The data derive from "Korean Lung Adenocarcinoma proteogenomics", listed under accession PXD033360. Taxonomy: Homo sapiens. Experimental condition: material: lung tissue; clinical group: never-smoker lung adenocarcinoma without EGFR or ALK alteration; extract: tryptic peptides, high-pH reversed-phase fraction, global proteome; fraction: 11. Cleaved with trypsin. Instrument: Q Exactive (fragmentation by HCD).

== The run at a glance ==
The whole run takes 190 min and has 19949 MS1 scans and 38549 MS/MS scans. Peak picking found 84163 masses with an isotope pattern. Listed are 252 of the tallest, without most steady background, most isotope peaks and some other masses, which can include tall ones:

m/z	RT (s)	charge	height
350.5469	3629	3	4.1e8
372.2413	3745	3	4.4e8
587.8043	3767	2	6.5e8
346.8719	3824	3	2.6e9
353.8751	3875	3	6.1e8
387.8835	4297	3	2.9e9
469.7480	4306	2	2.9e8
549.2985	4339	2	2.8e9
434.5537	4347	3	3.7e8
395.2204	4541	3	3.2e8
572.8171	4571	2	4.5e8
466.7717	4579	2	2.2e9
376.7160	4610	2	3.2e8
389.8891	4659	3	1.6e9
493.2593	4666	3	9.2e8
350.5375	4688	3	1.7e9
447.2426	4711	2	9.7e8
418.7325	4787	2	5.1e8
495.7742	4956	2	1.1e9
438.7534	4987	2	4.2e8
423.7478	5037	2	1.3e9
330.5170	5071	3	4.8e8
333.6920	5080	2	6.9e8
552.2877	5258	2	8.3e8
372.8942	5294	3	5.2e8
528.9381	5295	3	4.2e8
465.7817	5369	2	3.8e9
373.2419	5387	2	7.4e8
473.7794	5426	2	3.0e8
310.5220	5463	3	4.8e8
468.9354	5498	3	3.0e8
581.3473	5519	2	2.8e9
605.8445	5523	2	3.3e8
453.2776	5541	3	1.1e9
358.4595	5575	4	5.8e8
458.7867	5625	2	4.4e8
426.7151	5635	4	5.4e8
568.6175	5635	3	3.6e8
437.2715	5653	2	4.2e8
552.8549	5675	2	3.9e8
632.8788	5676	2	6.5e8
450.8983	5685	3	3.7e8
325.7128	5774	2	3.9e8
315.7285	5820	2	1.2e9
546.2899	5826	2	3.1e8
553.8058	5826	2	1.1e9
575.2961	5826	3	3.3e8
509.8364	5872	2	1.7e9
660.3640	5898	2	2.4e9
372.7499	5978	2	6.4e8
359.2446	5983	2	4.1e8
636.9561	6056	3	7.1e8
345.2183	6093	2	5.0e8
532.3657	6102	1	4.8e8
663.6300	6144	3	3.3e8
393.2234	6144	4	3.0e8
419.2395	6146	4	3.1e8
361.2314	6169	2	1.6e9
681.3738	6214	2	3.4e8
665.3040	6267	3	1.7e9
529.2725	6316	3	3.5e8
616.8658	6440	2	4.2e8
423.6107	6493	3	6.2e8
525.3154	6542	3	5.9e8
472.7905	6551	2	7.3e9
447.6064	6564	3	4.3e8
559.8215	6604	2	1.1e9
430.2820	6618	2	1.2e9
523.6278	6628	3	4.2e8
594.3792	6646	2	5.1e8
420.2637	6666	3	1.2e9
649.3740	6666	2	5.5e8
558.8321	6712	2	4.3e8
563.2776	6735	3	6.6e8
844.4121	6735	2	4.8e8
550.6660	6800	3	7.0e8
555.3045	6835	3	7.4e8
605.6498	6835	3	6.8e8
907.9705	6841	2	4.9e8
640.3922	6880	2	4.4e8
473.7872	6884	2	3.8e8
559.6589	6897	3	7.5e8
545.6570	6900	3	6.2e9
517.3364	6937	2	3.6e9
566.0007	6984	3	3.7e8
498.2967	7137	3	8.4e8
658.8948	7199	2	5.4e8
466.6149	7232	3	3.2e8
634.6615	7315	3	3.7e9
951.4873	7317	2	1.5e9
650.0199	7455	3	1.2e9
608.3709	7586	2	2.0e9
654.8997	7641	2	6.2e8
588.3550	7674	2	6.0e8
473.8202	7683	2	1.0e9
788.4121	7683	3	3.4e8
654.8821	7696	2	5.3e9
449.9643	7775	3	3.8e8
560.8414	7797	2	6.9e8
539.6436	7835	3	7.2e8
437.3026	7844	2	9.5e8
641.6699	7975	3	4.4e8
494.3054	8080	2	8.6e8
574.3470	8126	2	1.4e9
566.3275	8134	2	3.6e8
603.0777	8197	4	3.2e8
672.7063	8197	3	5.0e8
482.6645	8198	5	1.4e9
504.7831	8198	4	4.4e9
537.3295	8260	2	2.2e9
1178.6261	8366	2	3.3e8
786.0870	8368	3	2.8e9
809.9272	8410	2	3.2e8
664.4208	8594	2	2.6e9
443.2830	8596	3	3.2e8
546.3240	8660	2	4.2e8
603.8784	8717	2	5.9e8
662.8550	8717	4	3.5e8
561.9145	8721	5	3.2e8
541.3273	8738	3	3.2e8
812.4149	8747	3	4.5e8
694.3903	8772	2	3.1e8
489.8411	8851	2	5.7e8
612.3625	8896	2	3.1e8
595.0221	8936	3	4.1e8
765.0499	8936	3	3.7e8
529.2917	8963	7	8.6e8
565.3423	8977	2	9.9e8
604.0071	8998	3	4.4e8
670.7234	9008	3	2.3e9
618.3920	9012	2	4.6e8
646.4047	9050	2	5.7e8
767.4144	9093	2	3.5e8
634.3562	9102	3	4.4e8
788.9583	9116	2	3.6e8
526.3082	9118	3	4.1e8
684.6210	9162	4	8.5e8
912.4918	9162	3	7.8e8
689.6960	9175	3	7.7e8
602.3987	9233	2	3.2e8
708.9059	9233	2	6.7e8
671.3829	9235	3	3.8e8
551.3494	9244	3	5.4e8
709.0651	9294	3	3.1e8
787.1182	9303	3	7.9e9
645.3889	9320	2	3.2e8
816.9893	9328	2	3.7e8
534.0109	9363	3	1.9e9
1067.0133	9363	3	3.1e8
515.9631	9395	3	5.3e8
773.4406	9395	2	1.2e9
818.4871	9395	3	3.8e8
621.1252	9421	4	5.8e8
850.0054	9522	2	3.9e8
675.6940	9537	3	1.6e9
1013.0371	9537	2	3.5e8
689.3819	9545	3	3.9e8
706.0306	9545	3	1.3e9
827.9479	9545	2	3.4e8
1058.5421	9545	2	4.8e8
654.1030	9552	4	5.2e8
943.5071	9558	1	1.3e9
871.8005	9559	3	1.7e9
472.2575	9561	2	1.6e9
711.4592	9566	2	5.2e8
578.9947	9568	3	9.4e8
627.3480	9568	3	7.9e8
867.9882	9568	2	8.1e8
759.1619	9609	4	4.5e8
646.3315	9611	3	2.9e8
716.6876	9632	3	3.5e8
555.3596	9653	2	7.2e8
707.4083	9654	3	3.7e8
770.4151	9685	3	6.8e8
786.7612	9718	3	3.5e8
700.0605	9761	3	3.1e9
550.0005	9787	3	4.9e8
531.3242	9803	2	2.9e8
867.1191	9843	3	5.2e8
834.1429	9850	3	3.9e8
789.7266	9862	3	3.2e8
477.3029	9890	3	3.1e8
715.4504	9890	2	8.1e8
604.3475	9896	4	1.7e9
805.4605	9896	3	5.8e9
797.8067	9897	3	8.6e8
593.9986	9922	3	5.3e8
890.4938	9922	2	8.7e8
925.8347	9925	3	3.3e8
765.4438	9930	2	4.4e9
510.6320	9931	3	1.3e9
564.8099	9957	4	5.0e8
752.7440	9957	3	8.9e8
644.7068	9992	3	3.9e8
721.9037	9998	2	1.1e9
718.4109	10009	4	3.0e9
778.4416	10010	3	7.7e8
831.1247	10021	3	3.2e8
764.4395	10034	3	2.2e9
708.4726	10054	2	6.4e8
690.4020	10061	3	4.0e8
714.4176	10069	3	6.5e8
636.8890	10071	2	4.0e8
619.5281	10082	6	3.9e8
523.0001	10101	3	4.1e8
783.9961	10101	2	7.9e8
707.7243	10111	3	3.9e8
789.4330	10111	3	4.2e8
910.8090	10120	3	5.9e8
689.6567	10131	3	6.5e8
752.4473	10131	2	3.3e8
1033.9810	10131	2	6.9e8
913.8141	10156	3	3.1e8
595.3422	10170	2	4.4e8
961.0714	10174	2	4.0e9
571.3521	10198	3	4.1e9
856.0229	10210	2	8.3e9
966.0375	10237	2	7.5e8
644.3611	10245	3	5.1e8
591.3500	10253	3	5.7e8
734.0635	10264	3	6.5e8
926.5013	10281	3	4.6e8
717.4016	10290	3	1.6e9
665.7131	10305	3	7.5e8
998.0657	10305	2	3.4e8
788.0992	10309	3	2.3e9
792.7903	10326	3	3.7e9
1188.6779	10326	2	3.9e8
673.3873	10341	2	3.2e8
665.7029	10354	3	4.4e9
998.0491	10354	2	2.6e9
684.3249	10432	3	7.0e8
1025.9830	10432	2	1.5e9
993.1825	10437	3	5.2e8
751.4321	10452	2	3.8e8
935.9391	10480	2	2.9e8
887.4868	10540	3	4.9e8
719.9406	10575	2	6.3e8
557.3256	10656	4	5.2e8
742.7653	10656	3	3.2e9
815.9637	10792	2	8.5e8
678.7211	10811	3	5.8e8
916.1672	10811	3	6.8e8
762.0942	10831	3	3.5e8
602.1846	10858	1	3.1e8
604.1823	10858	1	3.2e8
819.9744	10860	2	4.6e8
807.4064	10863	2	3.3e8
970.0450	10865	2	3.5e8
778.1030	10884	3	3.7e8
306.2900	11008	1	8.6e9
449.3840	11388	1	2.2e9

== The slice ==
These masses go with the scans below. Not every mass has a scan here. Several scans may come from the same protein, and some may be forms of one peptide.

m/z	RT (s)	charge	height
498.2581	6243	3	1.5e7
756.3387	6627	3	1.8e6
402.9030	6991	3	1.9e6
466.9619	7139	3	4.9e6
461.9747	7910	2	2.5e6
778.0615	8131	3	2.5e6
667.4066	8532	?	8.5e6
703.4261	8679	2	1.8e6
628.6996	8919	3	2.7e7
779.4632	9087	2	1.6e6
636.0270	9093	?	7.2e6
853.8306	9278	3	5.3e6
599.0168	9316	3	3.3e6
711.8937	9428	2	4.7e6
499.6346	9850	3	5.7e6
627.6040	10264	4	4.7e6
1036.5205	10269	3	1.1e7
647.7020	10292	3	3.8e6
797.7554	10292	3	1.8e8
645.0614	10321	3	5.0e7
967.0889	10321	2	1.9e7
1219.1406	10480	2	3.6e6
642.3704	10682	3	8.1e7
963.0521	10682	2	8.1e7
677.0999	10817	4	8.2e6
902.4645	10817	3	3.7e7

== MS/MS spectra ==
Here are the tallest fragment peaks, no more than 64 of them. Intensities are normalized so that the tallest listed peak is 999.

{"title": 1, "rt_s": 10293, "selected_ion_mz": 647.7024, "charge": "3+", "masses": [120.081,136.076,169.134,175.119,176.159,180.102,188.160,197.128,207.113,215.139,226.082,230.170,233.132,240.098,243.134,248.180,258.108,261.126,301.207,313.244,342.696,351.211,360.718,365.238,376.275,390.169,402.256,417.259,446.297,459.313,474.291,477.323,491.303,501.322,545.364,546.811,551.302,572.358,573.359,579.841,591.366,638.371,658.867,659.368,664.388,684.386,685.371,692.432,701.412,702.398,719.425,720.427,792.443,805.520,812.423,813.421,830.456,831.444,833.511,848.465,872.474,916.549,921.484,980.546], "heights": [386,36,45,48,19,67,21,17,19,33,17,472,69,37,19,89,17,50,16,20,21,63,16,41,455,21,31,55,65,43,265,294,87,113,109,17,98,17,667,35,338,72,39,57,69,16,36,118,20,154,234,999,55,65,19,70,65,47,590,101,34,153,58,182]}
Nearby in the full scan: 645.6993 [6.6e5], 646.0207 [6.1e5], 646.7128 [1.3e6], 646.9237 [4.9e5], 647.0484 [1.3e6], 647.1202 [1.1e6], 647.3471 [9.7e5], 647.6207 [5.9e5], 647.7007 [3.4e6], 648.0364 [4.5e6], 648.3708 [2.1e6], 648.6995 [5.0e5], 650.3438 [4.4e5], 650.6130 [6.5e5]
Likeliest peptide: [+229.1629]-PFVFLM[+15.9949]IEQNTK[+229.1629] (high)
Labelled peaks: 376.275 -> y_1; 477.323 -> y_2; 591.366 -> y_3; 719.425 -> y_4; 848.465 -> y_5; 474.291 -> b_2; 573.359 -> b_3; 720.427 -> b_4; 833.511 -> b_5; 980.546 -> b_6; 459.313 -> y_2-H2O; 701.412 -> y_4-H2O; 702.398 -> y_4-NH3; 351.211 -> y_4-H2O++; 830.456 -> y_5-H2O; 831.444 -> y_5-NH3; 916.549 -> b_6-CH4SO; 446.297 -> a_2; 545.364 -> a_3; 692.432 -> a_4; 805.520 -> a_5; 215.139 -> int IE-CO; 233.132 -> int LM[+15.9949]-CO; 240.098 -> int EQ-H2O; 243.134 -> int IE; 258.108 -> int EQ; 261.126 -> int LM[+15.9949]; 390.169 -> int M[+15.9949]IE; 120.081 -> immonium F; 230.170 -> whole tag

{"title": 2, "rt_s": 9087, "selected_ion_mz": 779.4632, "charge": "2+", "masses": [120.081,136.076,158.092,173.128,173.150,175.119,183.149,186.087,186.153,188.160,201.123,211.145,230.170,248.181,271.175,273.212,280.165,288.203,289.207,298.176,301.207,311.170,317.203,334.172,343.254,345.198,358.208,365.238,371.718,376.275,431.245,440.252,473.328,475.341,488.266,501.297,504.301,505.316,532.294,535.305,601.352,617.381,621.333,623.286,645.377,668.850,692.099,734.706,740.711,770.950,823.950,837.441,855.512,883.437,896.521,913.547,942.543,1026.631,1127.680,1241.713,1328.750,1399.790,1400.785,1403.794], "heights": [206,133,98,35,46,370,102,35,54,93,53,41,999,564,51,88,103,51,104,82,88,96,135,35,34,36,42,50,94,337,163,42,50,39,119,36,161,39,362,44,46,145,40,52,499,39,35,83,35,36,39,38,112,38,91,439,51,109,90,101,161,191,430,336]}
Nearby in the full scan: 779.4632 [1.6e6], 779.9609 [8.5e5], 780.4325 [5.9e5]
Likeliest peptide: [+229.1629]-SNTLPISLQSIR (high)
Labelled peaks: 175.119 -> y_1; 288.203 -> y_2; 913.547 -> y_8; 1026.631 -> y_9; 1127.680 -> y_10; 1241.713 -> y_11; 317.203 -> b_1; 431.245 -> b_2; 532.294 -> b_3; 645.377 -> b_4; 855.512 -> b_6; 942.543 -> b_7; 158.092 -> y_1-NH3; 271.175 -> y_2-NH3; 358.208 -> y_3-NH3; 896.521 -> y_8-NH3; 289.207 -> a_1; 504.301 -> a_3; 617.381 -> a_4; 770.950 -> parent-NH3++; 280.165 -> int PIS-H2O; 298.176 -> int PIS; 230.170 -> whole tag

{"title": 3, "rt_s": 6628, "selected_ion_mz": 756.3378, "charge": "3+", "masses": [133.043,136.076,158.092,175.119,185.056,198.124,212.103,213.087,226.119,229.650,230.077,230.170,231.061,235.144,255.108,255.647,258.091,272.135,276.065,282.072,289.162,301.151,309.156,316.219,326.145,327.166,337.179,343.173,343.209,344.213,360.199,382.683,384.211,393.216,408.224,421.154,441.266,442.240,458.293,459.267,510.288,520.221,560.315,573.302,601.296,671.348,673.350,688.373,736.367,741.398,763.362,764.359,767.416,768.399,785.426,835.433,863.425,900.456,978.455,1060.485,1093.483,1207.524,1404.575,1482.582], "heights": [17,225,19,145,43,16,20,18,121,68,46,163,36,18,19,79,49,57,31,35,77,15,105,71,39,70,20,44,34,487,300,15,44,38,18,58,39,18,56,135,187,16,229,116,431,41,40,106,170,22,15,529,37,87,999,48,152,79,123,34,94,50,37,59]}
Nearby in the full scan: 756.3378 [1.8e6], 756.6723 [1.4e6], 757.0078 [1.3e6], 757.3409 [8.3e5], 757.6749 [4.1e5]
Likeliest peptide: [+229.1629]-NPC[+57.0215]YVDDNC[+57.0215]DPQTVANR (high)
Labelled peaks: 175.119 -> y_1; 289.162 -> y_2; 360.199 -> y_3; 459.267 -> y_4; 560.315 -> y_5; 688.373 -> y_6; 785.426 -> y_7; 393.216 -> y_7++; 900.456 -> y_8; 1060.485 -> y_9; 1404.575 -> y_12; 344.213 -> b_1; 441.266 -> b_2; 601.296 -> b_3; 764.359 -> b_4; 863.425 -> b_5; 978.455 -> b_6; 1093.483 -> b_7; 1207.524 -> b_8; 1482.582 -> b_10; 158.092 -> y_1-NH3; 272.135 -> y_2-NH3; 343.173 -> y_3-NH3; 442.240 -> y_4-NH3; 671.348 -> y_6-NH3; 767.416 -> y_7-H2O; 768.399 -> y_7-NH3; 384.211 -> y_7-H2O++; 316.219 -> a_1; 573.302 -> a_3; 736.367 -> a_4; 835.433 -> a_5; 198.124 -> int PQ-CO; 213.087 -> int DP; 226.119 -> int PQ; 230.077 -> int DN; 231.061 -> int DD; 258.091 -> int PC[+57.0215]; 276.065 -> int C[+57.0215]D; 309.156 -> int PQT-H2O; 327.166 -> int PQT; 421.154 -> int PC[+57.0215]Y; 520.221 -> int PC[+57.0215]YV; 133.043 -> immonium C(cam); 136.076 -> immonium Y; 230.170 -> whole tag

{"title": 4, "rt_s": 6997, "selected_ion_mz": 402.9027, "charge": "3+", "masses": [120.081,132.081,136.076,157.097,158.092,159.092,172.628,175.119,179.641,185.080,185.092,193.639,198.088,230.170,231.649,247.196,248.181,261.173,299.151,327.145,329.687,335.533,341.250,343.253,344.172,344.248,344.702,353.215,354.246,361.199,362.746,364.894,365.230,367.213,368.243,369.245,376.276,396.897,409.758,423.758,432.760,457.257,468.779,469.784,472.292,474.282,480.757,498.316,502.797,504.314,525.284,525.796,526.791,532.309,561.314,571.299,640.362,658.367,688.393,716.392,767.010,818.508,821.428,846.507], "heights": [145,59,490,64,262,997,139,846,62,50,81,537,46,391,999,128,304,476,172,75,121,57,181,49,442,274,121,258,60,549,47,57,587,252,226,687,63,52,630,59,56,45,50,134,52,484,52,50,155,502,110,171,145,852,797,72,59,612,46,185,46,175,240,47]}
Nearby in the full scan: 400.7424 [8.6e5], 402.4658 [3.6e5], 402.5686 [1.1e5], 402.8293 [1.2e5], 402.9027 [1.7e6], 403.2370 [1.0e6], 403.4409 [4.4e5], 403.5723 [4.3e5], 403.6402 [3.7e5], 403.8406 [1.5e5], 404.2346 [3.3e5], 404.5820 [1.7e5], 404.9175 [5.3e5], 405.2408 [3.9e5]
Likeliest peptide: [+229.1629]-RYPSLWR (high)
Labelled peaks: 175.119 -> y_1; 361.199 -> y_2; 474.282 -> y_3; 561.314 -> y_4; 658.367 -> y_5; 329.687 -> y_5++; 821.428 -> y_6; 193.639 -> b_1++; 367.213 -> b_4++; 846.507 -> b_5; 423.758 -> b_5++; 158.092 -> y_1-NH3; 344.172 -> y_2-NH3; 457.257 -> y_3-NH3; 640.362 -> y_5-H2O; 532.309 -> b_2-NH3; 716.392 -> b_4-NH3; 818.508 -> a_5; 396.897 -> parent-H2O+++; 157.097 -> int PS-CO; 185.092 -> int PS; 136.076 -> immonium Y; 159.092 -> immonium W; 230.170 -> whole tag

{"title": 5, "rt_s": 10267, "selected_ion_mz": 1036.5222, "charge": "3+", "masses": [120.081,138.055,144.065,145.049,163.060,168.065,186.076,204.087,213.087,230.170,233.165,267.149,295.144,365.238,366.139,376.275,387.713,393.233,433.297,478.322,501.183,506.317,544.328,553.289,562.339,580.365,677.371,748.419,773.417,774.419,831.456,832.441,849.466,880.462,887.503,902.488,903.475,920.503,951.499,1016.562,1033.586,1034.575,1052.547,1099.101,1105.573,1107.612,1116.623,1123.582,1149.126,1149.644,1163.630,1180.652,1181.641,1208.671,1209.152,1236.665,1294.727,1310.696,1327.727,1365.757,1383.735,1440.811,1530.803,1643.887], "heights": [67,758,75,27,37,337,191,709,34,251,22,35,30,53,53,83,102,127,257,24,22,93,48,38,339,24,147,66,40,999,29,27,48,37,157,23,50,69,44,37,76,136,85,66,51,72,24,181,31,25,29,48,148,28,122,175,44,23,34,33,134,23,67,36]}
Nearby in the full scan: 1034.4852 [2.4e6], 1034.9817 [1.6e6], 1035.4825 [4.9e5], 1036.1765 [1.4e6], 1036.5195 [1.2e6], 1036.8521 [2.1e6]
Likeliest peptide: [+229.1629]-YLGN[+892.3172]ATAIFFLPDEGK[+229.1629] isolated at M+1 (fairly high)
Labelled peaks: 376.275 -> y_1; 433.297 -> y_2; 562.339 -> y_3; 774.419 -> y_5; 387.713 -> y_5++; 887.503 -> y_6; 1034.575 -> y_7; 1181.641 -> y_8; 1294.727 -> y_9; 1365.757 -> y_10; 393.233 -> b_1; 506.317 -> b_2; 748.419 -> b_5; 849.466 -> b_6; 920.503 -> b_7; 1033.586 -> b_8; 1180.652 -> b_9; 1327.727 -> b_10; 1440.811 -> b_11; 544.328 -> y_3-H2O; 831.456 -> b_6-H2O; 832.441 -> b_6-NH3; 902.488 -> b_7-H2O; 903.475 -> b_7-NH3; 1016.562 -> b_8-NH3; 1163.630 -> b_9-NH3; 1310.696 -> b_10-NH3; 365.238 -> a_1; 478.322 -> a_2; 138.055 -> ox HexNAc fragment; 144.065 -> ox HexNAc fragment; 168.065 -> ox HexNAc-2H2O; 186.076 -> ox HexNAc-H2O; 204.087 -> ox HexNAc; 366.139 -> ox HexHexNAc; 1107.612 -> Y0++; 1209.152 -> Y1++; 213.087 -> int PD; 267.149 -> int FF-CO; 295.144 -> int FF; 120.081 -> immonium F; 230.170 -> whole tag

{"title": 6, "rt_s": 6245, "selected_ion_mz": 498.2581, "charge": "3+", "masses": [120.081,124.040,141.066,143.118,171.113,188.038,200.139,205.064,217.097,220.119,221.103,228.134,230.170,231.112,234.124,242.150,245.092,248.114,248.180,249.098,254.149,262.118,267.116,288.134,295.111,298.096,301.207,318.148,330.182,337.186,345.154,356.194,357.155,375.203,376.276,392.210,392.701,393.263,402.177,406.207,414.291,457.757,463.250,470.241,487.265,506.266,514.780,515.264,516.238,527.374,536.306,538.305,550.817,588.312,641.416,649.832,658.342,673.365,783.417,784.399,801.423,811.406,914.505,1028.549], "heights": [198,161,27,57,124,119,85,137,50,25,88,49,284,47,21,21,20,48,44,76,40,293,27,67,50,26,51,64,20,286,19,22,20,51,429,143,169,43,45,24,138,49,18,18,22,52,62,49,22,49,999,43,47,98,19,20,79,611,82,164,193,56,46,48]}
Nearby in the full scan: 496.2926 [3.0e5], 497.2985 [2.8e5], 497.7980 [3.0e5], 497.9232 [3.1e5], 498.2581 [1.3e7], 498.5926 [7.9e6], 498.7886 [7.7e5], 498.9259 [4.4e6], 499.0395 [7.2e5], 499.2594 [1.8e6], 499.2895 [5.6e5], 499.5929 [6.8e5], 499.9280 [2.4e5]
Likeliest peptide: LGM[+15.9949]FNIQHC[+57.0215]K[+229.1629] (high)
Labelled peaks: 376.276 -> y_1; 536.306 -> y_2; 673.365 -> y_3; 337.186 -> y_3++; 801.423 -> y_4; 914.505 -> y_5; 457.757 -> y_5++; 1028.549 -> y_6; 514.780 -> y_6++; 588.312 -> y_7++; 171.113 -> b_2; 318.148 -> b_3; 783.417 -> y_4-H2O; 784.399 -> y_4-NH3; 392.701 -> y_4-NH3++; 506.266 -> y_6-NH3++; 254.149 -> b_3-CH4SO; 515.264 -> b_5-CH4SO; 143.118 -> a_2; 200.139 -> int NI-CO; 205.064 -> int GM[+15.9949]; 228.134 -> int NI; 234.124 -> int FN-CO; 242.150 -> int IQ; 262.118 -> int FN; 267.116 -> int M[+15.9949]F-CO; 295.111 -> int M[+15.9949]F; 298.096 -> int HC[+57.0215]; 356.194 -> int NIQ; 375.203 -> int FNI; 120.081 -> immonium F; 230.170 -> whole tag

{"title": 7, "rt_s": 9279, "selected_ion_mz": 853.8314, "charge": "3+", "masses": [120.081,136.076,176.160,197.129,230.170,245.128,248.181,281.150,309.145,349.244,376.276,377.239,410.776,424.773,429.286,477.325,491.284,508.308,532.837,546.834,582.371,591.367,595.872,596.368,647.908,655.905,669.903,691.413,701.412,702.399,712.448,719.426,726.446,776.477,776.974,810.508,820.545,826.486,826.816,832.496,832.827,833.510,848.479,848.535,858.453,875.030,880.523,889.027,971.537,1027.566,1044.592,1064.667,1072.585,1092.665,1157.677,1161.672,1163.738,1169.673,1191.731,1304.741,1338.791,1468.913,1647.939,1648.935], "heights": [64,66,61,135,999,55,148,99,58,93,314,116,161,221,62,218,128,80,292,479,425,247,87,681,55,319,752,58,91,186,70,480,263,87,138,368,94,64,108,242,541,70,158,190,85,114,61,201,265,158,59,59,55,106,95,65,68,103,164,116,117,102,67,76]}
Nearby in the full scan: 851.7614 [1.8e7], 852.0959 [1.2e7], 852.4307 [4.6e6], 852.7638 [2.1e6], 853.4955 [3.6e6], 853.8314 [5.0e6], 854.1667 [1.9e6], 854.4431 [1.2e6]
Compared with scan 1, the neutral mass is about 618.39 Da heavier. Recurring here: scan 1's y_1, y_2, y_3 and y_4. Shifted by that mass: scan 1's b_2 to 1092.665 (b_5 here), b_3 to 1191.731 (b_6 here), b_4 to 1338.791 (b_7 here).
Likeliest peptide: [+229.1629]-FNK[+229.1629]PFVFLM[+15.9949]IEQNTK[+229.1629] (fairly high)
Labelled peaks: 376.276 -> y_1; 477.325 -> y_2; 591.367 -> y_3; 719.426 -> y_4; 377.239 -> b_1; 491.284 -> b_2; 848.535 -> b_3; 424.773 -> b_3++; 1092.665 -> b_5; 546.834 -> b_5++; 1191.731 -> b_6; 596.368 -> b_6++; 1338.791 -> b_7; 669.903 -> b_7++; 726.446 -> b_8++; 701.412 -> y_4-H2O; 702.399 -> y_4-NH3; 1044.592 -> y_7-CH4SO; 1157.677 -> y_8-CH4SO; 1304.741 -> y_9-CH4SO; 1647.939 -> y_12-CH4SO; 349.244 -> a_1; 820.545 -> a_3; 1064.667 -> a_5; 1163.738 -> a_6; 832.496 -> parent-CH4SO+++; 245.128 -> int PF; 120.081 -> immonium F; 230.170 -> whole tag; 832.827 -> parent-CH4SO+++ isotope; 1648.935 -> y_12-CH4SO isotope

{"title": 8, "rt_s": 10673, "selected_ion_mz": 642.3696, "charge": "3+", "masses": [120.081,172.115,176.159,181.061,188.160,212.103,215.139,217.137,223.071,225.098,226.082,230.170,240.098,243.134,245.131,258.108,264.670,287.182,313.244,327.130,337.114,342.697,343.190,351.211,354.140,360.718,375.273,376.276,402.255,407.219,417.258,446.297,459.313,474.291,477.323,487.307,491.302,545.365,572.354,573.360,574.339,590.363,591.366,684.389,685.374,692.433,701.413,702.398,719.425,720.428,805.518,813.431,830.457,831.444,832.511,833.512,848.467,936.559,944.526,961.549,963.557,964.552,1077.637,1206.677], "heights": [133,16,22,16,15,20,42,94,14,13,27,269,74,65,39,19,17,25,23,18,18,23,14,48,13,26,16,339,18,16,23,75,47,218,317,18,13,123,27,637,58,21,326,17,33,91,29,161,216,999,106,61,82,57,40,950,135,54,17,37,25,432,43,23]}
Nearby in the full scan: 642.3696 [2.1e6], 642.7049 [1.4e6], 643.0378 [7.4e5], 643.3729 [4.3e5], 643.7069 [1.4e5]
Relative to scan 1, this peptide measures about 16.00 Da lighter. Recurring here: scan 1's b_3, b_4, b_5, y_1, y_2, y_3, y_4 and y_5. Shifted by that mass: scan 1's b_6 to 964.552.
Likeliest peptide: [+229.1629]-PFVFLMIEQNTK[+229.1629] (high)
Labelled peaks: 376.276 -> y_1; 477.323 -> y_2; 591.366 -> y_3; 719.425 -> y_4; 848.467 -> y_5; 961.549 -> y_6; 474.291 -> b_2; 573.360 -> b_3; 720.428 -> b_4; 833.512 -> b_5; 964.552 -> b_6; 1077.637 -> b_7; 1206.677 -> b_8; 459.313 -> y_2-H2O; 574.339 -> y_3-NH3; 287.182 -> y_3-H2O++; 701.413 -> y_4-H2O; 702.398 -> y_4-NH3; 351.211 -> y_4-H2O++; 830.457 -> y_5-H2O; 831.444 -> y_5-NH3; 944.526 -> y_6-NH3; 446.297 -> a_2; 545.365 -> a_3; 692.433 -> a_4; 805.518 -> a_5; 936.559 -> a_6; 215.139 -> int IE-CO; 217.137 -> int LM-CO; 240.098 -> int EQ-H2O; 243.134 -> int IE; 245.131 -> int LM; 258.108 -> int EQ; 120.081 -> immonium F; 230.170 -> whole tag

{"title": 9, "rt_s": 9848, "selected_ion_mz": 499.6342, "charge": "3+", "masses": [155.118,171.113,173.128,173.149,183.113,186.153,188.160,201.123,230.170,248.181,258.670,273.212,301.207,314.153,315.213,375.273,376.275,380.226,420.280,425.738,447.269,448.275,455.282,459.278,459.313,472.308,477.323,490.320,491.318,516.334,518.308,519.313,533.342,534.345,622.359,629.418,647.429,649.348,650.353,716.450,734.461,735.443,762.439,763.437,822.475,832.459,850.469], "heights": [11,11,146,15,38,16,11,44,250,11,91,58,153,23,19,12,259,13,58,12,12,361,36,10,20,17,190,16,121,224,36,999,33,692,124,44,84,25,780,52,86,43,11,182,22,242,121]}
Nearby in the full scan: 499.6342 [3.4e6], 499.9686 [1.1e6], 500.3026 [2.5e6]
Likeliest peptide: [+229.1629]-AFAMLSLGTK[+229.1629] (high)
Labelled peaks: 376.275 -> y_1; 477.323 -> y_2; 534.345 -> y_3; 647.429 -> y_4; 734.461 -> y_5; 301.207 -> b_1; 448.275 -> b_2; 519.313 -> b_3; 650.353 -> b_4; 763.437 -> b_5; 850.469 -> b_6; 459.313 -> y_2-H2O; 516.334 -> y_3-H2O; 258.670 -> y_3-H2O++; 629.418 -> y_4-H2O; 315.213 -> y_4-H2O++; 716.450 -> y_5-H2O; 832.459 -> b_6-H2O; 273.212 -> a_1; 420.280 -> a_2; 491.318 -> a_3; 622.359 -> a_4; 735.443 -> a_5; 822.475 -> a_6; 171.113 -> int LG; 173.128 -> int LS-CO; 183.113 -> int LS-H2O; 201.123 -> int LS; 230.170 -> whole tag

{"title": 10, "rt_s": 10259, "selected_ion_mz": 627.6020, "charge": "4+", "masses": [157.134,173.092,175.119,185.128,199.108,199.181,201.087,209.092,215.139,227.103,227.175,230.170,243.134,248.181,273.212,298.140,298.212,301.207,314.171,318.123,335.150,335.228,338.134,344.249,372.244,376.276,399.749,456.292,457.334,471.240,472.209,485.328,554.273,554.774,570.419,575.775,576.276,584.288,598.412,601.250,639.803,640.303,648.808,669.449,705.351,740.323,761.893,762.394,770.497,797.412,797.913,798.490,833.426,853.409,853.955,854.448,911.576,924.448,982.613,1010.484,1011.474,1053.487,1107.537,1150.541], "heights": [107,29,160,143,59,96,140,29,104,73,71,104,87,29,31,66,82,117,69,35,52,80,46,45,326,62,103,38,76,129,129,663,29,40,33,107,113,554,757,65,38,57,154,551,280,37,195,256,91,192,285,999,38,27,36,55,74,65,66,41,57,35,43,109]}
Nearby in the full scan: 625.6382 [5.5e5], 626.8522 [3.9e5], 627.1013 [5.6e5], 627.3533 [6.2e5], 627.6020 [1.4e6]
Likeliest peptide: [+229.1629]-AALLAELALLEPEALREHC[+57.0215]R isolated at M+3 (high)
Labelled peaks: 175.119 -> y_1; 335.150 -> y_2; 472.209 -> y_3; 601.250 -> y_4; 201.087 -> y_4+++; 471.240 -> y_7++; 584.288 -> y_9++; 648.808 -> y_10++; 705.351 -> y_11++; 761.893 -> y_12++; 797.412 -> y_13++; 853.955 -> y_14++; 301.207 -> b_1; 372.244 -> b_2; 485.328 -> b_3; 598.412 -> b_4; 669.449 -> b_5; 798.490 -> b_6; 911.576 -> b_7; 982.613 -> b_8; 318.123 -> y_2-NH3; 740.323 -> y_5-NH3; 853.409 -> y_6-NH3; 924.448 -> y_7-NH3; 1053.487 -> y_8-NH3; 1150.541 -> y_9-NH3; 575.775 -> y_9-NH3++; 639.803 -> y_10-H2O++; 273.212 -> a_1; 344.249 -> a_2; 457.334 -> a_3; 570.419 -> a_4; 770.497 -> a_6; 157.134 -> int AL-CO; 185.128 -> int AL; 199.108 -> int EP-CO; 199.181 -> int LL-CO; 209.092 -> int EP-H2O; 215.139 -> int EL-CO; 227.103 -> int EP; 227.175 -> int LL; 243.134 -> int EL; 298.140 -> int PEA; 298.212 -> int ALL; 314.171 -> int LAE; 230.170 -> whole tag; 576.276 -> y_9-NH3++ isotope; 640.303 -> y_10-H2O++ isotope; 762.394 -> y_12++ isotope; 797.913 -> y_13++ isotope

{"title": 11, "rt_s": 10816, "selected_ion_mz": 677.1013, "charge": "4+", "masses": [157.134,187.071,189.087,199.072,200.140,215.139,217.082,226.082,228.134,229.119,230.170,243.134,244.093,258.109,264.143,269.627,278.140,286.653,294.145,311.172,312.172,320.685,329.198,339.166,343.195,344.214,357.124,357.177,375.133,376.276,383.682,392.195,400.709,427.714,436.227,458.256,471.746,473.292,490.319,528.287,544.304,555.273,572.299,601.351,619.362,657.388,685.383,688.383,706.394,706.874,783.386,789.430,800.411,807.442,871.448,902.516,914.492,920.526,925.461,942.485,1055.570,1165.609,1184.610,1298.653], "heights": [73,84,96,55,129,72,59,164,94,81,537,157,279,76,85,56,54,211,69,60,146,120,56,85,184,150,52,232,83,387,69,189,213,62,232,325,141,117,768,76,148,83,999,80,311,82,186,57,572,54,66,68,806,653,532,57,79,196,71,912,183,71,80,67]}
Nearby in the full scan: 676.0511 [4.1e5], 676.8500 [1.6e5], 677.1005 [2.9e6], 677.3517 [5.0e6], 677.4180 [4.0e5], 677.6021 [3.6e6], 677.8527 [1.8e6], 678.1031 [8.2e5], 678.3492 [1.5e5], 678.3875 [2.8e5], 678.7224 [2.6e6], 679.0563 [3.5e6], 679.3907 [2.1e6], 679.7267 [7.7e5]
Likeliest peptide: [+229.1629]-NNNIDAAIENIENMLTSENK[+229.1629] (high)
Labelled peaks: 376.276 -> y_1; 490.319 -> y_2; 619.362 -> y_3; 706.394 -> y_4; 807.442 -> y_5; 920.526 -> y_6; 1165.609 -> y_8; 344.214 -> b_1; 458.256 -> b_2; 572.299 -> b_3; 685.383 -> b_4; 800.411 -> b_5; 871.448 -> b_6; 942.485 -> b_7; 1055.570 -> b_8; 1184.610 -> b_9; 1298.653 -> b_10; 473.292 -> y_2-NH3; 601.351 -> y_3-H2O; 688.383 -> y_4-H2O; 789.430 -> y_5-H2O; 902.516 -> y_6-H2O; 555.273 -> b_3-NH3; 783.386 -> b_5-NH3; 925.461 -> b_7-NH3; 544.304 -> a_3; 657.388 -> a_4; 914.492 -> a_7; 187.071 -> int DA; 189.087 -> int TS; 199.072 -> int SE-H2O; 200.140 -> int NI-CO; 215.139 -> int LT; 217.082 -> int SE; 226.082 -> int EN-H2O; 228.134 -> int NI; 229.119 -> int ID; 243.134 -> int IE; 244.093 -> int EN; 258.109 -> int DAA; 339.166 -> int IEN-H2O; 357.124 -> int ENM-H2O; 357.177 -> int IEN; 375.133 -> int ENM; 230.170 -> whole tag

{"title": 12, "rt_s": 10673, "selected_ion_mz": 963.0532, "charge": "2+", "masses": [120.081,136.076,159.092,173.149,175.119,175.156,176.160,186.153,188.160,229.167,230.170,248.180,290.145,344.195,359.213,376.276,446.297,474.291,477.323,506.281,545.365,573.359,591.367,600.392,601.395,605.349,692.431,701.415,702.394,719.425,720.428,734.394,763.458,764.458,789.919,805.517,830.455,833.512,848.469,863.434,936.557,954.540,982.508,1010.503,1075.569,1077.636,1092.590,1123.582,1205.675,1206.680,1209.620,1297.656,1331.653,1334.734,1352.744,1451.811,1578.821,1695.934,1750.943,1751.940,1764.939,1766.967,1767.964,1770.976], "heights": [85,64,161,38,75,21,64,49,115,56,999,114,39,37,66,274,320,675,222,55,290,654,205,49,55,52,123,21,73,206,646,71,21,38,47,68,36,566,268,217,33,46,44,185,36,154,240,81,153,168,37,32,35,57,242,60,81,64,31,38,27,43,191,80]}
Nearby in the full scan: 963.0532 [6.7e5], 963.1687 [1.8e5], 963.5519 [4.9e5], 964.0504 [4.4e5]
The same neutral mass as scan 8, in a different charge state and at about the same time. The peaks in common include that scan's b_5, b_7, b_8, y_1, y_2, y_3, y_4 and y_5.
Likeliest peptide: [+229.1629]-PFVFLMIEQNTK[+229.1629] (high)
Labelled peaks: 376.276 -> y_1; 477.323 -> y_2; 591.367 -> y_3; 719.425 -> y_4; 848.469 -> y_5; 1092.590 -> y_7; 1205.675 -> y_8; 1352.744 -> y_9; 1451.811 -> y_10; 474.291 -> b_2; 573.359 -> b_3; 720.428 -> b_4; 833.512 -> b_5; 1077.636 -> b_7; 1206.680 -> b_8; 1334.734 -> b_9; 701.415 -> y_4-H2O; 702.394 -> y_4-NH3; 830.455 -> y_5-H2O; 1075.569 -> y_7-NH3; 446.297 -> a_2; 545.365 -> a_3; 692.431 -> a_4; 805.517 -> a_5; 954.540 -> parent-NH3++; 120.081 -> immonium F; 230.170 -> whole tag

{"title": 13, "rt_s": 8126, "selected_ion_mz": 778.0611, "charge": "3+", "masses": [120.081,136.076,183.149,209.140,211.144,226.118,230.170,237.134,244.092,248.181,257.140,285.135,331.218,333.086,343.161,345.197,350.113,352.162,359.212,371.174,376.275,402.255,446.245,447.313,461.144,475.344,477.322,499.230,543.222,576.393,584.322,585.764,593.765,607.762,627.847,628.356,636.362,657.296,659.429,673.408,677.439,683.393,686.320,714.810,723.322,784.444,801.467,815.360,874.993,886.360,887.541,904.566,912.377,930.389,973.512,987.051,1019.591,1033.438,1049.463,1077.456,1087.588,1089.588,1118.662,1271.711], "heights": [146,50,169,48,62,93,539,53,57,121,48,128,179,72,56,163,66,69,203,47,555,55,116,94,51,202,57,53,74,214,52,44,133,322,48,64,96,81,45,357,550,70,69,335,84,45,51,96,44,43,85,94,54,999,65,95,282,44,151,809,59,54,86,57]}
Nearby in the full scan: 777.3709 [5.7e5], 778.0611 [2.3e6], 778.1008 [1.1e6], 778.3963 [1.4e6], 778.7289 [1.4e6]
Likeliest peptide: [+229.1629]-DTE[-18.0106]EEDFHVDQVTTVK[+229.1629] (low); or [+229.1629]-DTEE[-18.0106]EDFHVDQVTTVK[+229.1629] (low)
The site of the modification is ambiguous.
Labelled peaks, taking the likeliest candidate: 376.275 -> y_1; 475.344 -> y_2; 576.393 -> y_3; 677.439 -> y_4; 904.566 -> y_6; 1019.591 -> y_7; 1118.662 -> y_8; 345.197 -> b_1; 446.245 -> b_2; 686.320 -> b_4; 815.360 -> b_5; 930.389 -> b_6; 1077.456 -> b_7; 607.762 -> b_8++; 657.296 -> b_9++; 714.810 -> b_10++; 659.429 -> y_4-H2O; 887.541 -> y_6-NH3; 912.377 -> b_6-H2O; 1049.463 -> a_7; 209.140 -> int HV-CO; 237.134 -> int HV; 244.092 -> int DQ; 257.140 -> int FH-CO; 285.135 -> int FH; 343.161 -> int VDQ; 352.162 -> int HVD; 499.230 -> int DFHV; 120.081 -> immonium F; 230.170 -> whole tag

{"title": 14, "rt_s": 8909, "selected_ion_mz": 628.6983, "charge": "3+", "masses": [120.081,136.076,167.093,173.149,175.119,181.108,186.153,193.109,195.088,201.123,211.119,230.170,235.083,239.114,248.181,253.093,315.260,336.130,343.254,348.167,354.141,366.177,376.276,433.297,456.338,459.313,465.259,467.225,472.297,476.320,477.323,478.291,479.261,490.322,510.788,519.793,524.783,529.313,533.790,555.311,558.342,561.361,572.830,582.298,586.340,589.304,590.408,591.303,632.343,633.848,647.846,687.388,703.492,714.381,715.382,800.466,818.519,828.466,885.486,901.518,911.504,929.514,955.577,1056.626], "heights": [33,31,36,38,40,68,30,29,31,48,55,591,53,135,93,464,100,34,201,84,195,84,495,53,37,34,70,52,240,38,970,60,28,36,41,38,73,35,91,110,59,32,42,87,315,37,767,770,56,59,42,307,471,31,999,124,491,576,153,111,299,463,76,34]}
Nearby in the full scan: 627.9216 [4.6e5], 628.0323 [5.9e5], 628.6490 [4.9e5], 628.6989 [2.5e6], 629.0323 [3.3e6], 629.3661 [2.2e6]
Likeliest peptide: [+229.1629]-LENELTHDIITK[+229.1629] (high)
Labelled peaks: 376.276 -> y_1; 477.323 -> y_2; 590.408 -> y_3; 703.492 -> y_4; 818.519 -> y_5; 955.577 -> y_6; 478.291 -> y_6++; 1056.626 -> y_7; 343.254 -> b_1; 472.297 -> b_2; 586.340 -> b_3; 715.382 -> b_4; 828.466 -> b_5; 929.514 -> b_6; 533.790 -> b_7++; 591.303 -> b_8++; 647.846 -> b_9++; 459.313 -> y_2-H2O; 911.504 -> b_6-H2O; 524.783 -> b_7-H2O++; 582.298 -> b_8-H2O++; 315.260 -> a_1; 558.342 -> a_3; 687.388 -> a_4; 800.466 -> a_5; 901.518 -> a_6; 211.119 -> int TH-CO; 239.114 -> int TH; 253.093 -> int HD; 336.130 -> int THD-H2O; 354.141 -> int THD; 366.177 -> int HDI; 467.225 -> int LTHD; 479.261 -> int HDII; 230.170 -> whole tag

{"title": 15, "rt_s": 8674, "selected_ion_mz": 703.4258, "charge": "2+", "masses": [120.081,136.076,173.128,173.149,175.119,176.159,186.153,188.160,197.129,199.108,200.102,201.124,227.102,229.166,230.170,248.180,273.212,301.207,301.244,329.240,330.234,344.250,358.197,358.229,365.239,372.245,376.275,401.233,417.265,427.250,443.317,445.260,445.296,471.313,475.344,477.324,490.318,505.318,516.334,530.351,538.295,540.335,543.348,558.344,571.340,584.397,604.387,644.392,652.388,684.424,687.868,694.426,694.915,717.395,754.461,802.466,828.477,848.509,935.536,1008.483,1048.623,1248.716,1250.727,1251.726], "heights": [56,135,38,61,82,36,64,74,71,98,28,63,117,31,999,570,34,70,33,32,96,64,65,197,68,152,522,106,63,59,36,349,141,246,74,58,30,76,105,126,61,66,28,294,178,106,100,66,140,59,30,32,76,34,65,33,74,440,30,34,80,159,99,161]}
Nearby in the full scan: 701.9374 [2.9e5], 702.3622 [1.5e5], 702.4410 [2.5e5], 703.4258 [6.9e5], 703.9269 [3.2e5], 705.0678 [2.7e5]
Likeliest peptide: [+229.1629]-QSLPVFEK[+229.1629] (high)
Labelled peaks: 376.275 -> y_1; 505.318 -> y_2; 652.388 -> y_3; 848.509 -> y_5; 1048.623 -> y_7; 358.229 -> b_1; 445.260 -> b_2; 558.344 -> b_3; 754.461 -> b_5; 427.250 -> b_2-H2O; 540.335 -> b_3-H2O; 330.234 -> a_1; 417.265 -> a_2; 530.351 -> a_3; 694.426 -> parent-H2O++; 694.915 -> parent-NH3++; 120.081 -> immonium F; 230.170 -> whole tag

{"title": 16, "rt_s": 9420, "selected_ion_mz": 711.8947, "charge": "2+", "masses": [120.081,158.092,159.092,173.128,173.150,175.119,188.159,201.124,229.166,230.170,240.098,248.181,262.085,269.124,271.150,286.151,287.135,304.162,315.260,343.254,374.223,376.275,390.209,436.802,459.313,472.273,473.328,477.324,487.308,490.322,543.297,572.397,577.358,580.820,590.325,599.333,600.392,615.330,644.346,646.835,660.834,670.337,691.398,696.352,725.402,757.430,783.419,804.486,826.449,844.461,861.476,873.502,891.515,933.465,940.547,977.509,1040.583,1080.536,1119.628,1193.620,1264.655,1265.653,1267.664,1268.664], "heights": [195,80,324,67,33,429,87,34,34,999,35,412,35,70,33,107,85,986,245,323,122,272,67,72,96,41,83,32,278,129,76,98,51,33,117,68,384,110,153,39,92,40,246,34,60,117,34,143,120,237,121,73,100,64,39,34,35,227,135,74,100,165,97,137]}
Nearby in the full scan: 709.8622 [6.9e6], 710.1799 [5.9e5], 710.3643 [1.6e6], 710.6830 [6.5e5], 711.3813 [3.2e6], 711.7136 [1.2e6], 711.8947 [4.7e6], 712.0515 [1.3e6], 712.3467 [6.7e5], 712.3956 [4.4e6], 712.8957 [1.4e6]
Likeliest peptide: [+229.1629]-IFSNLSLDER (high)
Labelled peaks: 175.119 -> y_1; 304.162 -> y_2; 933.465 -> y_8; 1080.536 -> y_9; 343.254 -> b_1; 490.322 -> b_2; 577.358 -> b_3; 691.398 -> b_4; 804.486 -> b_5; 891.515 -> b_6; 1119.628 -> b_8; 158.092 -> y_1-NH3; 286.151 -> y_2-H2O; 287.135 -> y_2-NH3; 873.502 -> b_6-H2O; 315.260 -> a_1; 120.081 -> immonium F; 230.170 -> whole tag

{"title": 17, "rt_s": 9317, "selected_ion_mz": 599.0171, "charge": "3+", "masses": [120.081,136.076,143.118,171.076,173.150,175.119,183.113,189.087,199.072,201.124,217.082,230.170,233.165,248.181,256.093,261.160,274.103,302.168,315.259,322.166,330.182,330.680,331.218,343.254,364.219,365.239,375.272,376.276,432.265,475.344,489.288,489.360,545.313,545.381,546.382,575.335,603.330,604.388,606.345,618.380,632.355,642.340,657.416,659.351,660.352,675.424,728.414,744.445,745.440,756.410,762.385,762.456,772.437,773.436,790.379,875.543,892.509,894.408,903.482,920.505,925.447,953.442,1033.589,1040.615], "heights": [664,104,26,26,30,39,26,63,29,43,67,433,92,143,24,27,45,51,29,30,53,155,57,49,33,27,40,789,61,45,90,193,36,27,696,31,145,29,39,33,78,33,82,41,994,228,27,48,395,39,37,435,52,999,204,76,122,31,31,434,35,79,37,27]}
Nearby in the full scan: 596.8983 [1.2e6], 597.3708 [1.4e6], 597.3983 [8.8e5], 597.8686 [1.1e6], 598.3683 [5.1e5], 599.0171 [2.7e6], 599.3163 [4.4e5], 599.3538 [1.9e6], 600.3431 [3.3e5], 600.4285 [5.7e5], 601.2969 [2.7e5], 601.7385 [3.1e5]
Likeliest peptide: [+229.1629]-TTGNGLFLSEGLK[+229.1629] (high)
Labelled peaks: 376.276 -> y_1; 489.360 -> y_2; 546.382 -> y_3; 675.424 -> y_4; 762.456 -> y_5; 875.543 -> y_6; 331.218 -> b_1; 432.265 -> b_2; 489.288 -> b_3; 603.330 -> b_4; 660.352 -> b_5; 773.436 -> b_6; 920.505 -> b_7; 1033.589 -> b_8; 657.416 -> y_4-H2O; 744.445 -> y_5-H2O; 642.340 -> b_5-H2O; 756.410 -> b_6-NH3; 903.482 -> b_7-NH3; 575.335 -> a_4; 632.355 -> a_5; 745.440 -> a_6; 892.509 -> a_7; 183.113 -> int LS-H2O; 189.087 -> int SE-CO; 199.072 -> int SE-H2O; 201.124 -> int LS; 217.082 -> int SE; 233.165 -> int LF-CO; 256.093 -> int SEG-H2O; 261.160 -> int LF; 274.103 -> int SEG; 120.081 -> immonium F; 230.170 -> whole tag

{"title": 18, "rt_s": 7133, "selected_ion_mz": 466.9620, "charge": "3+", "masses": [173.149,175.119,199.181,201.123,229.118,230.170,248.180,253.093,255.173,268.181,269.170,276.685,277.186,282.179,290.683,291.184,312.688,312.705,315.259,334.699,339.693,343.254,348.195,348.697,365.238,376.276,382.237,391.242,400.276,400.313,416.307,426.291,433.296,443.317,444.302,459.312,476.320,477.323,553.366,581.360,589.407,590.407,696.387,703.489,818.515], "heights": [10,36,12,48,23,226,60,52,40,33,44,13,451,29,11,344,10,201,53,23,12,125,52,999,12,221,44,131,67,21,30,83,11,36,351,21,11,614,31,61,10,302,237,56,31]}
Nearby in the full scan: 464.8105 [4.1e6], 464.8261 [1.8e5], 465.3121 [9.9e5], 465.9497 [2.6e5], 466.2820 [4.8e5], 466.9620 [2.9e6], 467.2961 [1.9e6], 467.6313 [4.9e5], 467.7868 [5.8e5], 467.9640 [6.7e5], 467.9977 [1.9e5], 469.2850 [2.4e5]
Compared with scan 14, this peptide measures about 485.21 Da lighter. Recurring here: scan 14's b_1, y_1, y_2, y_3, y_4 and y_5. Shifted by that mass, divided by the ion's charge: that scan's b_6 to 444.302 (b_2 here), b_7++ to 291.184 (b_3++ here), b_8++ to 348.697 (b_4++ here).
Likeliest peptide: [+229.1629]-LTHDIITK[+229.1629] (high)
Labelled peaks: 376.276 -> y_1; 477.323 -> y_2; 590.407 -> y_3; 703.489 -> y_4; 818.515 -> y_5; 343.254 -> b_1; 444.302 -> b_2; 581.360 -> b_3; 291.184 -> b_3++; 696.387 -> b_4; 348.697 -> b_4++; 459.312 -> y_2-H2O; 426.291 -> b_2-H2O; 282.179 -> b_3-H2O++; 339.693 -> b_4-H2O++; 315.259 -> a_1; 416.307 -> a_2; 553.366 -> a_3; 201.123 -> int DI-CO; 229.118 -> int DI; 253.093 -> int HD; 230.170 -> whole tag

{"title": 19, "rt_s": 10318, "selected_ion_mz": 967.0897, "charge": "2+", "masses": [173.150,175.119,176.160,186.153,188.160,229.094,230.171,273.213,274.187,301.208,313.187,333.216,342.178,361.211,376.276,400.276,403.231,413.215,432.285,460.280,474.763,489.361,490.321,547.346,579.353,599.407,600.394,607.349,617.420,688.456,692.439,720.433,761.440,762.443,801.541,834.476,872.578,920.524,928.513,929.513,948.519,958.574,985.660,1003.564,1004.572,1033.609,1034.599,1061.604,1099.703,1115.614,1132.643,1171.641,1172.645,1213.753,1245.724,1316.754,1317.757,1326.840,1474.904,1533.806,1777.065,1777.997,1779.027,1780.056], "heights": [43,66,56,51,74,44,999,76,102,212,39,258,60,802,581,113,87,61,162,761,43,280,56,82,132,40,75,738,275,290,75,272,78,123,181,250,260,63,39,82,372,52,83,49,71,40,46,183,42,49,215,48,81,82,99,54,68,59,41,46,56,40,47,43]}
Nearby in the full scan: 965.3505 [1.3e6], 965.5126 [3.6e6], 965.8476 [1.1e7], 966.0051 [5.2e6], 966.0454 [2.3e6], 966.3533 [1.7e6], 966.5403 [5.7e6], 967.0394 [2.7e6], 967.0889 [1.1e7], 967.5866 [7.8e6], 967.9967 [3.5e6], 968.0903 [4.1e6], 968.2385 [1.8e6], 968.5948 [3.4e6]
Likeliest peptide: [+229.1629]-MVFINNIALAQIK[+229.1629] (high)
Labelled peaks: 376.276 -> y_1; 489.361 -> y_2; 617.420 -> y_3; 688.456 -> y_4; 801.541 -> y_5; 872.578 -> y_6; 985.660 -> y_7; 1099.703 -> y_8; 1213.753 -> y_9; 1326.840 -> y_10; 361.211 -> b_1; 460.280 -> b_2; 607.349 -> b_3; 720.433 -> b_4; 834.476 -> b_5; 948.519 -> b_6; 1061.604 -> b_7; 1132.643 -> b_8; 1245.724 -> b_9; 1316.754 -> b_10; 599.407 -> y_3-H2O; 600.394 -> y_3-NH3; 1115.614 -> b_8-NH3; 333.216 -> a_1; 432.285 -> a_2; 579.353 -> a_3; 692.439 -> a_4; 920.524 -> a_6; 1033.609 -> a_7; 958.574 -> parent-NH3++; 229.094 -> int NN; 313.187 -> int LAQ; 342.178 -> int INN; 413.215 -> int NNIA; 230.171 -> whole tag; 1317.757 -> b_10 isotope
Further peaks fit a co-eluting peptide: [+229.1629]-AVFVDLEPTVIDEVR/2 at m/z 966.04, with 175.119 -> y_1; 274.187 -> y_2; 400.276 -> b_2; 403.231 -> y_3; 547.346 -> b_3; 761.440 -> b_5; 928.513 -> y_8; 1003.564 -> b_7

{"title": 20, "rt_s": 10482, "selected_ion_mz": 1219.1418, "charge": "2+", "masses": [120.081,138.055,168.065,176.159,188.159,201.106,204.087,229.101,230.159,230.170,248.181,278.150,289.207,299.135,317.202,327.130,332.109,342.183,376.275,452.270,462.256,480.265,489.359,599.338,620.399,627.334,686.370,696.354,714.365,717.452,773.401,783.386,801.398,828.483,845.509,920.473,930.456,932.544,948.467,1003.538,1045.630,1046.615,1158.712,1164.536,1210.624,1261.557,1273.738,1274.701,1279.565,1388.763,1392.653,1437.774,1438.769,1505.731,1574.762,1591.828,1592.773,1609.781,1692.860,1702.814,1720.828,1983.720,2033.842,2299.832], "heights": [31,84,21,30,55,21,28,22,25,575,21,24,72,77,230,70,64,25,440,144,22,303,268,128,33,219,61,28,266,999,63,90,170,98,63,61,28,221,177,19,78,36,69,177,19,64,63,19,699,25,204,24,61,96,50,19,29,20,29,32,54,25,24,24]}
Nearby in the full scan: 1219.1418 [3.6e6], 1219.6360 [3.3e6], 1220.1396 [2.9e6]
Likeliest peptide: [+229.1629]-SYFSSFTDDIISQPMLK[+229.1629] (high)
Labelled peaks: 376.275 -> y_1; 489.359 -> y_2; 620.399 -> y_3; 717.452 -> y_4; 845.509 -> y_5; 932.544 -> y_6; 1045.630 -> y_7; 1158.712 -> y_8; 1273.738 -> y_9; 1388.763 -> y_10; 317.202 -> b_1; 480.265 -> b_2; 627.334 -> b_3; 714.365 -> b_4; 801.398 -> b_5; 948.467 -> b_6; 1164.536 -> b_8; 1279.565 -> b_9; 1392.653 -> b_10; 1505.731 -> b_11; 1592.773 -> b_12; 1720.828 -> b_13; 828.483 -> y_5-NH3; 686.370 -> y_10-NH3++; 462.256 -> b_2-H2O; 696.354 -> b_4-H2O; 783.386 -> b_5-H2O; 930.456 -> b_6-H2O; 1261.557 -> b_9-H2O; 1574.762 -> b_12-H2O; 1702.814 -> b_13-H2O; 289.207 -> a_1; 452.270 -> a_2; 599.338 -> a_3; 773.401 -> a_5; 920.473 -> a_6; 1210.624 -> parent-NH3++; 201.106 -> int PM-CO; 229.101 -> int PM; 332.109 -> int TDD; 342.183 -> int PML; 120.081 -> immonium F; 230.170 -> whole tag

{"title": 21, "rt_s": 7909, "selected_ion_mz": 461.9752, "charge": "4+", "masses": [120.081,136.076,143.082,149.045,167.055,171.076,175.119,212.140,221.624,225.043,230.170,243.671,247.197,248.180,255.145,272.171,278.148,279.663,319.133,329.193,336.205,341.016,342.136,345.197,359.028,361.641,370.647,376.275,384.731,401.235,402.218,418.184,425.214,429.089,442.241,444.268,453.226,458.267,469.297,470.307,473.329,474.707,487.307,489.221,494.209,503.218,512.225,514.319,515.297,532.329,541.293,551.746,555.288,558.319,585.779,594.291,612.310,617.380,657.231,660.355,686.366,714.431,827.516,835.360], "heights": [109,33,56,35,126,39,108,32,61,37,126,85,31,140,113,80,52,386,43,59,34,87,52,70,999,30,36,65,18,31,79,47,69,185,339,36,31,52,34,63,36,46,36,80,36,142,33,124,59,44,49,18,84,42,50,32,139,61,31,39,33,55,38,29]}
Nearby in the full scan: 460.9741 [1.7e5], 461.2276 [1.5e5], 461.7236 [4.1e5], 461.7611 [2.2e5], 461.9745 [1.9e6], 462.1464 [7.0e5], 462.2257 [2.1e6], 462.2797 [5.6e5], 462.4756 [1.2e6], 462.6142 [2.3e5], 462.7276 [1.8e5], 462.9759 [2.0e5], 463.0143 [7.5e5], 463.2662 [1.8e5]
Likeliest peptide: unidentified

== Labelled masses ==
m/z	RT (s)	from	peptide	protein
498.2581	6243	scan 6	LGM[+15.9949]FNIQHC[+57.0215]K[+229.1629]	SERPINA1
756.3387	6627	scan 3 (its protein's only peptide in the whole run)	[+229.1629]-NPC[+57.0215]YVDDNC[+57.0215]DPQTVANR	ALDH3B1 (or a close relative) (rests on one peptide)
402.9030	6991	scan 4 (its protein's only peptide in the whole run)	[+229.1629]-RYPSLWR	SMARCB1 (rests on one peptide)
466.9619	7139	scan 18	[+229.1629]-LTHDIITK[+229.1629]	SERPINA1
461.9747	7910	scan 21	no label	-
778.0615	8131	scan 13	[+229.1629]-DTE[-18.0106]EEDFHVDQVTTVK[+229.1629] (site uncertain)	SERPINA1
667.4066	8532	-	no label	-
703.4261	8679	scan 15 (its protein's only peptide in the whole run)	[+229.1629]-QSLPVFEK[+229.1629]	YTHDC2 (rests on one peptide)
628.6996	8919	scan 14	[+229.1629]-LENELTHDIITK[+229.1629]	SERPINA1
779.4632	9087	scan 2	[+229.1629]-SNTLPISLQSIR	LRPPRC
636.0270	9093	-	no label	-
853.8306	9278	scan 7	[+229.1629]-FNK[+229.1629]PFVFLM[+15.9949]IEQNTK[+229.1629]	SERPINA1
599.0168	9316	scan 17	[+229.1629]-TTGNGLFLSEGLK[+229.1629]	SERPINA1
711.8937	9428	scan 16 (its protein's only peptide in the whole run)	[+229.1629]-IFSNLSLDER	FBXL17 (rests on one peptide)
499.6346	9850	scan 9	[+229.1629]-AFAMLSLGTK[+229.1629]	SERPINA1 (or a close relative)
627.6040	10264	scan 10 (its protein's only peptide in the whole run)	[+229.1629]-AALLAELALLEPEALREHC[+57.0215]R isolated at M+3	UAP1L1 (rests on one peptide)
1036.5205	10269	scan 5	[+229.1629]-YLGN[+892.3172]ATAIFFLPDEGK[+229.1629] isolated at M+1	SERPINA1
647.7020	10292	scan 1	[+229.1629]-PFVFLM[+15.9949]IEQNTK[+229.1629]	SERPINA1
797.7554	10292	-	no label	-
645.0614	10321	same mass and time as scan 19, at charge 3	[+229.1629]-MVFINNIALAQIK[+229.1629]	LRPPRC
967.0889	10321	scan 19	[+229.1629]-MVFINNIALAQIK[+229.1629]	LRPPRC
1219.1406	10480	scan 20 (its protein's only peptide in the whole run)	[+229.1629]-SYFSSFTDDIISQPMLK[+229.1629]	TOMM70 (rests on one peptide)
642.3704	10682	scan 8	[+229.1629]-PFVFLMIEQNTK[+229.1629]	SERPINA1
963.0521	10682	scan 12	[+229.1629]-PFVFLMIEQNTK[+229.1629]	SERPINA1
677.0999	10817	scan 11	[+229.1629]-NNNIDAAIENIENMLTSENK[+229.1629]	LRPPRC
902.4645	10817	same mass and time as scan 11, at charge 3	[+229.1629]-NNNIDAAIENIENMLTSENK[+229.1629]	LRPPRC

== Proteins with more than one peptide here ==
- Scans 1, 5, 6, 7, 8, 9, 12, 13, 14, 17 and 18: 9 peptides of Alpha-1-antitrypsin (SERPINA1, P01009). These scans cover residues 84-93, 137-149, 226-241, 248-257, 268-283, 287-298 and 390-404 of its 418 residues. 1 of the peptides could also come from a close relative.
- Scans 2, 11 and 19: 3 peptides of Leucine-rich PPR motif-containing protein, mitochondrial (LRPPRC, P42704). These scans cover residues 530-541 and 1177-1209 of its 1394 residues.